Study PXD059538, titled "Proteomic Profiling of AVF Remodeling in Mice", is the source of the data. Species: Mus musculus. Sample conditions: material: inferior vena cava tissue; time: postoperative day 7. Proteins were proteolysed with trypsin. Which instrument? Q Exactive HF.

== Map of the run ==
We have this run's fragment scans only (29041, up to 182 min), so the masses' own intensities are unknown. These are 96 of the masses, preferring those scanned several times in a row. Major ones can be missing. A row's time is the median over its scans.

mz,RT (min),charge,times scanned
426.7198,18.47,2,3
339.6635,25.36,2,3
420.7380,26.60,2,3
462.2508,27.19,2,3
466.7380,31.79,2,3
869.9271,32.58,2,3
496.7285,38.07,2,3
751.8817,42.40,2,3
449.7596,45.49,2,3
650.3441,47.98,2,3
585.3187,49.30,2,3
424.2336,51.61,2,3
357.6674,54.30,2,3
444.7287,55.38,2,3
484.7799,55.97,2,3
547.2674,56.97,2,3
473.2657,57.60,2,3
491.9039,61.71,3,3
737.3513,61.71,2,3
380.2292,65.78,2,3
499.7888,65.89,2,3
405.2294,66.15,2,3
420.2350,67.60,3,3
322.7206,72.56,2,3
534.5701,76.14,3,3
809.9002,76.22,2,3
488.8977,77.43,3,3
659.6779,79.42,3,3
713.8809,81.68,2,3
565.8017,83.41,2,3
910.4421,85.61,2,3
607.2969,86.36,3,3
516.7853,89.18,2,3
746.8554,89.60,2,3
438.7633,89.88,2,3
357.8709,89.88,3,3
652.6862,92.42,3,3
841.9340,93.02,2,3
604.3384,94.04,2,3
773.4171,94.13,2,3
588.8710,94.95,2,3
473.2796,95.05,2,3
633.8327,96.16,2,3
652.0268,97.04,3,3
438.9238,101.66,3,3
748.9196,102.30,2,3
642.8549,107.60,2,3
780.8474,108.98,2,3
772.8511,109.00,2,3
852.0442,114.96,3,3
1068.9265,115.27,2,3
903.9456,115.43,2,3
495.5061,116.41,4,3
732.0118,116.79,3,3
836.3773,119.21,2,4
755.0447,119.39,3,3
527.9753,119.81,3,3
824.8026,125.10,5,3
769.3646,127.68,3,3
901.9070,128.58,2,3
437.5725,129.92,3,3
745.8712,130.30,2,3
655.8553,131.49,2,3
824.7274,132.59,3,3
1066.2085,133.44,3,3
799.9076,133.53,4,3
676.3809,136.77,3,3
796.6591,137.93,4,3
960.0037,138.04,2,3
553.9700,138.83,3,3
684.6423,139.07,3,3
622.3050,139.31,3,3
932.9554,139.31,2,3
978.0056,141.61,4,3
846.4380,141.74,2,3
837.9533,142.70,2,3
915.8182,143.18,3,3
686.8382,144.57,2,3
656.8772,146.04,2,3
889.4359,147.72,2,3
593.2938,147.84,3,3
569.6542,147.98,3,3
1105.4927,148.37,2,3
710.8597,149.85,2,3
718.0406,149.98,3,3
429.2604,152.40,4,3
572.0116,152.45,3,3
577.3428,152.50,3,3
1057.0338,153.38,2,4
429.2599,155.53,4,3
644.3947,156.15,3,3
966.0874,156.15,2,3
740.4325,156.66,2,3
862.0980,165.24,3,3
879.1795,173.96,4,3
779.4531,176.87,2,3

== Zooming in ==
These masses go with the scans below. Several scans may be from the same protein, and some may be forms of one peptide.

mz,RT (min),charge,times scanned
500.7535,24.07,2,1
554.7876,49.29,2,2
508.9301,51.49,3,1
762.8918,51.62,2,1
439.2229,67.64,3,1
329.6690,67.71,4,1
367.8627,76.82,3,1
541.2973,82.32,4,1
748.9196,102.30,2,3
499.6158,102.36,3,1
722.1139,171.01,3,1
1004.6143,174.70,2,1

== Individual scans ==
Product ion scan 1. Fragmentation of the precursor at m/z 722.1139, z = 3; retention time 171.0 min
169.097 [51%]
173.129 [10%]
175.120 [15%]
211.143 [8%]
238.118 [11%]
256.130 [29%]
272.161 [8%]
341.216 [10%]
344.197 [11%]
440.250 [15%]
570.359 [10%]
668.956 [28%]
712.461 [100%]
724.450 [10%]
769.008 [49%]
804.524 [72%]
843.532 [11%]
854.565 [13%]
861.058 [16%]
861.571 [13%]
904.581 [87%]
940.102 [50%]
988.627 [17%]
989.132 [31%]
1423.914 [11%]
Labelled peaks: 175.120 y1, 854.565 y7, 1423.914 y12, 712.461 y12^2+, 769.008 y13^2+, 804.524 y14^2+, 861.058 y15^2+, 904.581 y16^2+, 940.102 y17^2+, 988.627 y18^2+, 724.450 y6-NH3, 169.097 internal PA, 211.143 internal LP, 238.118 internal PAS-H2O, 256.130 internal PAS, 272.161 internal ASL, 344.197 internal PFV, 440.250 internal PASLA, 989.132 y18^2+ 13C
Putative peptide: STPASLALPFVLILTVPLRR, 0.90
From: Band 3 anion transport protein (Slc4a1, P04919)

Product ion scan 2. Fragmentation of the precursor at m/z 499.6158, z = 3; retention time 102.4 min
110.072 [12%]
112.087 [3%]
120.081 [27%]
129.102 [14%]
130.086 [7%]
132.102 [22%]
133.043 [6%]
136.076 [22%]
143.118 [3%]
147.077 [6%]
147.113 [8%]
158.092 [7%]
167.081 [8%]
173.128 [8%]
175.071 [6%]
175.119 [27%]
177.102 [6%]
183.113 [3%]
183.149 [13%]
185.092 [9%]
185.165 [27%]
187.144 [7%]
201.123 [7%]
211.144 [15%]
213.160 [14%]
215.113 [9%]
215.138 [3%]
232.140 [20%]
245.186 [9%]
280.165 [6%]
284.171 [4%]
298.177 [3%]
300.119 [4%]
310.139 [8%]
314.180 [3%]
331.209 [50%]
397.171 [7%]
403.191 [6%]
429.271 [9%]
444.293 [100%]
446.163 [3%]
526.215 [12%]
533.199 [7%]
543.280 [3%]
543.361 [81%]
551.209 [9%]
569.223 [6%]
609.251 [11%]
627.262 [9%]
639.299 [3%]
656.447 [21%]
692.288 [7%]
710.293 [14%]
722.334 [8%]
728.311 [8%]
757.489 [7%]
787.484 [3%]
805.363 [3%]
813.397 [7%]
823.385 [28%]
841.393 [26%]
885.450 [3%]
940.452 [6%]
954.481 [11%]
Labelled peaks: 175.119 y1, 232.140 y2, 331.209 y3, 444.293 y4, 543.361 y5, 656.447 y6, 757.489 y7, 211.144 b2, 639.299 b6, 841.393 b8, 954.481 b9, 158.092 y1-NH3, 215.113 y2-NH3, 314.180 y3-NH3, 722.334 b7-H2O, 823.385 b8-H2O, 183.149 a2, 813.397 a8, 185.165 internal LV-CO, 187.144 internal TL-CO, 213.160 internal LV, 215.138 internal TL, 300.119 internal PDS, 310.139 internal PPD, 397.171 internal PPDS, 526.215 internal PPDSE, 627.262 internal PPDSET, 112.087 imm. R-NH3
Putative peptide: IPPDSETTLVLVGR, 0.99
From: Band 3 anion transport protein (Slc4a1, P04919)

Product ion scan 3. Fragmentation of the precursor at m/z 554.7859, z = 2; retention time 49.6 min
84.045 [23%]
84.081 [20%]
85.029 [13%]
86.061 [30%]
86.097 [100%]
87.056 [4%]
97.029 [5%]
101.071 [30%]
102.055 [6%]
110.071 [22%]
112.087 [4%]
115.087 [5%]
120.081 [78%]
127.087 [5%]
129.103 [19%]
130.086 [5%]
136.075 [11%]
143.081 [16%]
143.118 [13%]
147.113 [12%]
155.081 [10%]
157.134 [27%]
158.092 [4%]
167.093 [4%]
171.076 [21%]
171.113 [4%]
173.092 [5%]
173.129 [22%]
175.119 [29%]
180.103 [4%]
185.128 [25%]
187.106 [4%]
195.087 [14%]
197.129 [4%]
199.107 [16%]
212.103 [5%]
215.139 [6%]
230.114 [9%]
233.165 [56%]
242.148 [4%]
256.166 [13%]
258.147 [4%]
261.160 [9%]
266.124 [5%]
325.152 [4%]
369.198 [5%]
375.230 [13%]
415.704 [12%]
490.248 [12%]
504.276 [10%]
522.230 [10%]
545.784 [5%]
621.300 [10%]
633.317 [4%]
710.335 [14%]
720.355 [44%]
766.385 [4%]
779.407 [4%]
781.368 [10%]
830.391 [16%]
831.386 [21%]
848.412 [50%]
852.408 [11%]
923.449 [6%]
Labelled peaks: 175.119 y1, 375.230 y3, 504.276 y4, 633.317 y5, 720.355 y6, 848.412 y7, 261.160 b2, 158.092 y1-NH3, 830.391 y7-H2O, 831.386 y7-NH3, 415.704 y7-H2O^2+, 233.165 a2, 545.784 parent-H2O^2+, 242.148 internal LQ, 84.045 imm. E-H2O, 86.097 imm. L/I, 101.071 imm. Q, 102.055 imm. E, 112.087 imm. R-NH3, 120.081 imm. F
Putative peptide: FLQSEETVR, 0.99
From: Seminal vesicle secretory protein 4 (Svs4, P18419)

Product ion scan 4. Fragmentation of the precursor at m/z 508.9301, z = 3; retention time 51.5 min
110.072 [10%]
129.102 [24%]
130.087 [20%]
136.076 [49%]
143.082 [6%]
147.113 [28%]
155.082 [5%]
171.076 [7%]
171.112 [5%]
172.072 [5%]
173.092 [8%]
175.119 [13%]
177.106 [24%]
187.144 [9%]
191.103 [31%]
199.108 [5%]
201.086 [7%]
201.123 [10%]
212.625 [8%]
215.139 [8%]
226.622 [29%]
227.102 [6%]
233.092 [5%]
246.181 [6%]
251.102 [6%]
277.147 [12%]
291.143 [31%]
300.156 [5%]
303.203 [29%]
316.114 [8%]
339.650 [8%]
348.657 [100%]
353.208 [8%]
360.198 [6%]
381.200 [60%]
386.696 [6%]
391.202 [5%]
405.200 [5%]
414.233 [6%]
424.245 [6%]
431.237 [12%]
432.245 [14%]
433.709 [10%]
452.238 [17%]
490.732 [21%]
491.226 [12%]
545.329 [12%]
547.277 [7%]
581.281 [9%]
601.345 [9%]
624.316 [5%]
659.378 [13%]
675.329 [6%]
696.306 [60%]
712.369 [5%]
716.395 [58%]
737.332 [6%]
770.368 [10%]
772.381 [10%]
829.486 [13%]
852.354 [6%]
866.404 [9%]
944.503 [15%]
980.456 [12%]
Labelled peaks: 147.113 y1, 246.181 y2, 303.203 y3, 432.245 y4, 545.329 y5, 659.378 y6, 716.395 y7, 829.486 y8, 944.503 y9, 381.200 b3, 191.103 b3^2+, 452.238 b4, 226.622 b4^2+, 581.281 b5, 291.143 b5^2+, 696.306 b6, 348.657 b6^2+, 405.200 b7^2+, 866.404 b8, 433.709 b8^2+, 980.456 b9, 490.732 b9^2+, 547.277 b10^2+, 129.102 y1-H2O, 130.087 y1-NH3, 414.233 y4-H2O, 339.650 b6-H2O^2+, 353.208 a3, 424.245 a4, 171.112 internal LG, 172.072 internal GN, 173.092 internal AE-CO, 201.086 internal AE, 300.156 internal LEG, 316.114 internal AED, 110.072 imm. H
Putative peptide: RSHAEDLGNLEGVK, 0.99
From: Band 3 anion transport protein (Slc4a1, P04919)

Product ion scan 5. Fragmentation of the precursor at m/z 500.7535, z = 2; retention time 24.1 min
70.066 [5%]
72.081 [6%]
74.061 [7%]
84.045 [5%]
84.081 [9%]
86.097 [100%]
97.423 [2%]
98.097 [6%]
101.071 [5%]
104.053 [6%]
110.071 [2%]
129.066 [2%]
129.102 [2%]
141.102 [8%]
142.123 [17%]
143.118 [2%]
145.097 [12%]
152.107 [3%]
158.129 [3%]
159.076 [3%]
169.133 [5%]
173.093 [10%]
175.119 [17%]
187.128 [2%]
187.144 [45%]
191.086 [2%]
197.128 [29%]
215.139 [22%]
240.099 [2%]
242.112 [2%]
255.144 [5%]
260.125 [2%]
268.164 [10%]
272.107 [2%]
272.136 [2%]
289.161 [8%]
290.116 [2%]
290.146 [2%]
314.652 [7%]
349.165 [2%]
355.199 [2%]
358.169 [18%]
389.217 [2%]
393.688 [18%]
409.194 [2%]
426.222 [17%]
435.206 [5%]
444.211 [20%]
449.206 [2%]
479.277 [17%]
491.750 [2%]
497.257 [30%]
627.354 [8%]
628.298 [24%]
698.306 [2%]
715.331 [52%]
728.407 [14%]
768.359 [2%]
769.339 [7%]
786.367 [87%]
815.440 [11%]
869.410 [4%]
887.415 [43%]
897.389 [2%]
Labelled peaks: 175.119 y1, 289.161 y2, 426.222 y3, 497.257 y4, 628.298 y5, 314.652 y5^2+, 715.331 y6, 358.169 y6^2+, 786.367 y7, 393.688 y7^2+, 887.415 y8, 444.211 y8^2+, 215.139 b2, 272.136 y2-NH3, 409.194 y3-NH3, 698.306 y6-NH3, 349.165 y6-H2O^2+, 768.359 y7-H2O, 769.339 y7-NH3, 869.410 y8-H2O, 435.206 y8-H2O^2+, 197.128 b2-H2O, 268.164 b3-H2O, 355.199 b4-H2O, 187.144 a2, 491.750 parent-H2O^2+, 145.097 internal TA-CO, 159.076 internal AS, 173.093 internal TA, 242.112 internal TAS-H2O, 260.125 internal TAS, 272.107 internal ASM-H2O, 290.116 internal ASM, 74.061 imm. T, 86.097 imm. L/I, 104.053 imm. M, 110.071 imm. H
Putative peptide: ITASMAHNR, 0.99
From: Band 3 anion transport protein (Slc4a1, P04919)

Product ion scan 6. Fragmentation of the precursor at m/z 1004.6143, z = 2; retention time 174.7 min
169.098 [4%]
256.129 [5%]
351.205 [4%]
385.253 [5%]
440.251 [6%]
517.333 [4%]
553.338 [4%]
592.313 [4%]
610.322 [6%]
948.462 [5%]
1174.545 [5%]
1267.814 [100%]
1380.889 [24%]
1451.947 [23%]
Labelled peaks: 385.253 y3, 1267.814 y11, 1380.889 y12, 1451.947 y13, 610.322 b7-H2O, 169.098 internal PA, 256.129 internal PAS, 440.251 internal PASLA, 553.338 internal PASLAL
Putative peptide: STPASLALPFVLILTVPLR, 0.60
From: Band 3 anion transport protein (Slc4a1, P04919), if the peptide is right

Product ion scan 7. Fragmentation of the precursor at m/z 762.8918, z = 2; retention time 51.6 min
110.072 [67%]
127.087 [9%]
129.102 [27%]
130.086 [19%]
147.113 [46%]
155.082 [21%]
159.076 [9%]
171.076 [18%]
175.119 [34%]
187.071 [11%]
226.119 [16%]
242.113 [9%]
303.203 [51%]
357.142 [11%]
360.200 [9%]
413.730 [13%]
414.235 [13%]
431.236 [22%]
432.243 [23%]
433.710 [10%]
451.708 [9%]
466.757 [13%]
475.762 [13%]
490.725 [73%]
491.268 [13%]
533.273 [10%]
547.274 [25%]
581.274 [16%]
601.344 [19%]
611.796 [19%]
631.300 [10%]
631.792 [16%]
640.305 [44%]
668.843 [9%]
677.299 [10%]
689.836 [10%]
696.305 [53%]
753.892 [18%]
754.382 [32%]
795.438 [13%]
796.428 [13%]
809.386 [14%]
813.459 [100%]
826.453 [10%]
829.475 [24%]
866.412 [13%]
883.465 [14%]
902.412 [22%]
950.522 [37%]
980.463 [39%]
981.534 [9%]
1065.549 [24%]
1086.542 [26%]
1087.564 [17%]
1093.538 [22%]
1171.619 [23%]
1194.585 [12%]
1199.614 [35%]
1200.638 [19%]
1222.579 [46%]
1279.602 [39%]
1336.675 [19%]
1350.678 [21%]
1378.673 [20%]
The same neutral mass as scan 4, in a different charge state and at about the same time. Shared peaks include that scan's b8^2+, b9, b9^2+, b10^2+, y1, y3, y4 and y8.
Labelled peaks: 147.113 y1, 303.203 y3, 432.243 y4, 829.475 y8, 581.274 b5, 696.305 b6, 809.386 b7, 866.412 b8, 433.710 b8^2+, 980.463 b9, 490.725 b9^2+, 1093.538 b10, 547.274 b10^2+, 1222.579 b11, 611.796 b11^2+, 1279.602 b12, 640.305 b12^2+, 1378.673 b13, 689.836 b13^2+, 129.102 y1-H2O, 130.086 y1-NH3, 414.235 y4-H2O, 1350.678 y13-H2O, 631.300 b12-H2O^2+, 631.792 b12-NH3^2+, 1065.549 a10, 1194.585 a11, 753.892 parent-H2O^2+, 754.382 parent-NH3^2+, 159.076 internal EG-CO, 187.071 internal EG, 110.072 imm. H
Putative peptide: RSHAEDLGNLEGVK, 0.99
From: Band 3 anion transport protein (Slc4a1, P04919)

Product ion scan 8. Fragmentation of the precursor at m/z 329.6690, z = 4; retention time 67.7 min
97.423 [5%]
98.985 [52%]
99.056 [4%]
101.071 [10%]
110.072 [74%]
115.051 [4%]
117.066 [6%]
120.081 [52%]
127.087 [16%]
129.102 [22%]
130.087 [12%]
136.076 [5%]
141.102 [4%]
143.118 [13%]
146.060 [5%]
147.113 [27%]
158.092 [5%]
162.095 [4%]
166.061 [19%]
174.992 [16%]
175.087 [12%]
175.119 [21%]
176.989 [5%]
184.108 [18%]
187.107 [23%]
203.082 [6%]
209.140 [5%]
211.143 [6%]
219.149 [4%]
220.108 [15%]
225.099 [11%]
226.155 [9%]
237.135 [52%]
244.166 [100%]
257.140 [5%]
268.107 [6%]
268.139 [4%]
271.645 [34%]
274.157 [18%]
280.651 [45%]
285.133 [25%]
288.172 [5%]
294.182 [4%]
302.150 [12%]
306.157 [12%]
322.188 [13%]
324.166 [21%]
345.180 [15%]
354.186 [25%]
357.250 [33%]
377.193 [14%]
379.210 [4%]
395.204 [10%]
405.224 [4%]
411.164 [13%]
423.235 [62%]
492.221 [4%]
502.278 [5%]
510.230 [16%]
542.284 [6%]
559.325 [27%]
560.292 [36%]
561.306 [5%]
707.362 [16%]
Labelled peaks: 175.119 y1, 322.188 y2, 423.235 y3, 560.292 y4, 280.651 y4^2+, 707.362 y5, 354.186 y5^2+, 237.135 b2, 324.166 b3, 395.204 b4, 510.230 b5, 158.092 y1-NH3, 405.224 y3-H2O, 542.284 y4-H2O, 271.645 y4-H2O^2+, 345.180 y5-H2O^2+, 306.157 b3-H2O, 377.193 b4-H2O, 492.221 b5-H2O, 209.140 a2, 225.099 internal HS, 257.140 internal FH-CO, 285.133 internal FH, 411.164 internal HSAD, 110.072 imm. H, 120.081 imm. F
Putative peptide: VHSADVFHTFR, 0.99
From: Prostacyclin synthase (Ptgis, O35074)

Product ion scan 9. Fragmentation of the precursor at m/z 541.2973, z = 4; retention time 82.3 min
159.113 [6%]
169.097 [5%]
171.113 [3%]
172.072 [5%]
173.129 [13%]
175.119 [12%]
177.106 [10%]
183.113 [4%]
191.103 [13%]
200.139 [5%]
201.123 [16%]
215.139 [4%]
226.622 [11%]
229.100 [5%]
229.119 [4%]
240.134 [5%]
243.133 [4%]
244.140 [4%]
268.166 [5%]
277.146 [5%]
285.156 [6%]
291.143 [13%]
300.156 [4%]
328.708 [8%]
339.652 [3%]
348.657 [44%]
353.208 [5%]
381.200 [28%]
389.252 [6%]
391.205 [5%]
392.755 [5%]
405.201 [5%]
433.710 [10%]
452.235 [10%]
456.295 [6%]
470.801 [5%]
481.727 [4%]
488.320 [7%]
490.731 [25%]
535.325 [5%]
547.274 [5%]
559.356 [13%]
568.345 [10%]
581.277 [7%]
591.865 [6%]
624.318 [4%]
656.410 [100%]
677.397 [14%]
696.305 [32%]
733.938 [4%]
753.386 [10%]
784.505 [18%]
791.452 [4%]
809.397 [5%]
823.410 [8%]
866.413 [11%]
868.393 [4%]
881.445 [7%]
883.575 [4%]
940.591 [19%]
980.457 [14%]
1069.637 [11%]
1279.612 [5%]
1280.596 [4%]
Compared with scan 7, the neutral mass is about 637.39 Da heavier. Recurring here: scan 7's b6, b7, b8, b8^2+, b9, b9^2+, b10^2+ and b12. Moved by the same mass: that scan's y1 to 784.505 (y7 here), y3 to 940.591 (y9 here), y4 to 1069.637 (y10 here).
Labelled peaks: 175.119 y1, 389.252 y3, 488.320 y4, 559.356 y5, 656.410 y6, 328.708 y6^2+, 784.505 y7, 392.755 y7^2+, 883.575 y8, 940.591 y9, 470.801 y9^2+, 1069.637 y10, 535.325 y10^2+, 591.865 y11^2+, 677.397 y13^2+, 733.938 y14^2+, 791.452 y15^2+, 244.140 b2, 381.200 b3, 191.103 b3^2+, 452.235 b4, 226.622 b4^2+, 581.277 b5, 291.143 b5^2+, 696.305 b6, 348.657 b6^2+, 809.397 b7, 405.201 b7^2+, 866.413 b8, 433.710 b8^2+, 980.457 b9, 490.731 b9^2+, 547.274 b10^2+, 1279.612 b12, 339.652 b6-H2O^2+, 481.727 b9-H2O^2+, 353.208 a3, 169.097 internal PA, 171.113 internal LG, 172.072 internal GN, 201.123 internal DL-CO, 215.139 internal LT, 229.119 internal DL, 243.133 internal LE, 268.166 internal PAV, 285.156 internal LGN, 300.156 internal LEG
Putative peptide: RSHAEDLGNLEGVKPAVLTR, 0.99
From: Band 3 anion transport protein (Slc4a1, P04919)

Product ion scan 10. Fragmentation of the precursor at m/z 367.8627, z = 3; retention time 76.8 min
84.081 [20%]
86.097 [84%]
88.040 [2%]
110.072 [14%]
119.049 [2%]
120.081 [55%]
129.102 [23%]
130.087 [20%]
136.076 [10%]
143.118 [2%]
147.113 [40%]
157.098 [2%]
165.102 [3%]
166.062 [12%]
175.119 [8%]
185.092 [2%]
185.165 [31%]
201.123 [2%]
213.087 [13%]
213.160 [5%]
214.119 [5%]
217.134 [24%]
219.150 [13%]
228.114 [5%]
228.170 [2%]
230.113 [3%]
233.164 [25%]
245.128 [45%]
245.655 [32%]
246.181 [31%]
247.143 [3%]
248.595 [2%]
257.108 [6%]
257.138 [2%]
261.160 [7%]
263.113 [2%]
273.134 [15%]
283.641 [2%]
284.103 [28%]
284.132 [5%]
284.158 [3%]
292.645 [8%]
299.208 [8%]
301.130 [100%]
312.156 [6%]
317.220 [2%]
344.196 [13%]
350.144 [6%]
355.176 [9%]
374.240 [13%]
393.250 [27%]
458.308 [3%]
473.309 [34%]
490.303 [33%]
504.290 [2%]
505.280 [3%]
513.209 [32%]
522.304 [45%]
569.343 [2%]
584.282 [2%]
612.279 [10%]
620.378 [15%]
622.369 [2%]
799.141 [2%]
Labelled peaks: 147.113 y1, 246.181 y2, 393.250 y3, 490.303 y4, 245.655 y4^2+, 301.130 b2, 513.209 b4, 257.108 b4^2+, 612.279 b5, 129.102 y1-H2O, 130.087 y1-NH3, 228.170 y2-H2O, 273.134 a2, 584.282 a5, 185.092 internal PD-CO, 213.087 internal PD, 217.134 internal PF-CO, 219.150 internal FV-CO, 245.128 internal PF, 247.143 internal FV, 312.156 internal PDV, 344.196 internal VPF, 350.144 internal HPD, 84.081 imm. K-NH3, 88.040 imm. D, 110.072 imm. H, 120.081 imm. F, 136.076 imm. Y
Putative peptide: YHPDVPFVK, 0.99
From: Band 3 anion transport protein (Slc4a1, P04919)

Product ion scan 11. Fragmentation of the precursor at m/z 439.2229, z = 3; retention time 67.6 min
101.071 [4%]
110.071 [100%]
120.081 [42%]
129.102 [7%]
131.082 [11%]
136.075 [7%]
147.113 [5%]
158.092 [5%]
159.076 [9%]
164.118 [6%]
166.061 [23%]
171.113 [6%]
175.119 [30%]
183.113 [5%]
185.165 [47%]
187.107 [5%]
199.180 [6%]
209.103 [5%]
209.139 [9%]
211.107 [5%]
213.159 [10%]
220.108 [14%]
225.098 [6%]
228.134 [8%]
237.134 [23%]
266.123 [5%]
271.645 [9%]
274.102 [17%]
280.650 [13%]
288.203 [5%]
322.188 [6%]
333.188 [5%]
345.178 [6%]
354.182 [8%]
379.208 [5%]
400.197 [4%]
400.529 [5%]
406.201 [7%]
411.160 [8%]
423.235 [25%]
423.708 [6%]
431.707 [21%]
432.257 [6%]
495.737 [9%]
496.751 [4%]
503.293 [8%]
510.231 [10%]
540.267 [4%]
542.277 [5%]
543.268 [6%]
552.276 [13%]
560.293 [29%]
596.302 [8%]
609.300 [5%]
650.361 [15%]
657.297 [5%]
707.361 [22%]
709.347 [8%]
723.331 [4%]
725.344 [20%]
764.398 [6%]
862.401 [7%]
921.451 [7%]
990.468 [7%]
Same neutral mass as scan 8, in a different charge state and at about the same time. The peaks in common include that scan's b5, y1, y2, y3, y4, y4^2+, y5 and y5^2+.
Labelled peaks: 175.119 y1, 322.188 y2, 423.235 y3, 560.293 y4, 280.650 y4^2+, 707.361 y5, 354.182 y5^2+, 921.451 y7, 496.751 y8^2+, 540.267 y9^2+, 406.201 y10^3+, 237.134 b2, 510.231 b5, 609.300 b6, 158.092 y1-NH3, 542.277 y4-H2O, 543.268 y4-NH3, 271.645 y4-H2O^2+, 345.178 y5-H2O^2+, 209.139 a2, 131.082 internal SA-CO, 159.076 internal SA, 225.098 internal HS, 274.102 internal SAD, 411.160 internal HSAD, 110.071 imm. H, 120.081 imm. F
Putative peptide: VHSADVFHTFR, 0.99
From: Prostacyclin synthase (Ptgis, O35074)
Probably mixed in: LNFAVASR (2+), giving 228.134 b2, 333.188 y3, 432.257 y4, 503.293 y5, 650.361 y6

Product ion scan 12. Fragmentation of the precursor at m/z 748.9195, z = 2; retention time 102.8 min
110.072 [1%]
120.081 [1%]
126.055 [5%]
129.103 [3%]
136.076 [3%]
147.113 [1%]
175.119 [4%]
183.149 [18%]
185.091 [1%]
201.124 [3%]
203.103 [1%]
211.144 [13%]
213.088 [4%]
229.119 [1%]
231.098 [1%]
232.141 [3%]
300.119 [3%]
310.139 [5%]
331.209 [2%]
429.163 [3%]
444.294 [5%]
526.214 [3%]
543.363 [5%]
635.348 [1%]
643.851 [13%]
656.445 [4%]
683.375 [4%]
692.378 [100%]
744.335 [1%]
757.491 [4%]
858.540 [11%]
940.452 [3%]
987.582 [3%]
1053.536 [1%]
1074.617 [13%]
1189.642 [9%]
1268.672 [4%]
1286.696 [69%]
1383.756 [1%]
The same neutral mass as scan 2, at another charge and at about the same time. The peaks in common include that scan's b2, y1, y2, y3, y4, y5, y6 and y7.
Labelled peaks: 175.119 y1, 232.141 y2, 331.209 y3, 444.294 y4, 543.363 y5, 656.445 y6, 757.491 y7, 858.540 y8, 987.582 y9, 1074.617 y10, 1189.642 y11, 1286.696 y12, 643.851 y12^2+, 1383.756 y13, 692.378 y13^2+, 211.144 b2, 683.375 y13-H2O^2+, 183.149 a2, 185.091 internal PD-CO, 203.103 internal TT, 213.088 internal PD, 231.098 internal ET, 300.119 internal PDS, 310.139 internal PPD, 429.163 internal PDSE, 526.214 internal PPDSE
Putative peptide: IPPDSETTLVLVGR, 0.99
From: Band 3 anion transport protein (Slc4a1, P04919)

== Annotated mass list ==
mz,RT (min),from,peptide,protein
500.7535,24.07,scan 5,ITASMAHNR,Slc4a1
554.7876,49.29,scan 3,FLQSEETVR,Svs4
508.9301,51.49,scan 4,RSHAEDLGNLEGVK,Slc4a1
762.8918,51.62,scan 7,RSHAEDLGNLEGVK,Slc4a1
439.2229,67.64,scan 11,VHSADVFHTFR,Ptgis
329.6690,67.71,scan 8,VHSADVFHTFR,Ptgis
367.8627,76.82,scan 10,YHPDVPFVK,Slc4a1
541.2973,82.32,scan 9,RSHAEDLGNLEGVKPAVLTR,Slc4a1
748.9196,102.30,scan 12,IPPDSETTLVLVGR,Slc4a1
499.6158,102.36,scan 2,IPPDSETTLVLVGR,Slc4a1
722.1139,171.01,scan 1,STPASLALPFVLILTVPLRR,Slc4a1
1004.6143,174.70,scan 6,STPASLALPFVLILTVPLR (uncertain),"Slc4a1, if the peptide is right"

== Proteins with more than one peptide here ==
- Scans 1, 2, 4, 5, 7, 9, 10 and 12: 6 peptides of Band 3 anion transport protein (Slc4a1, P04919). These scans cover residues 175-194, 233-246, 309-317, 836-844 and 870-889 of its 929 residues. Scan 6 may belong here too.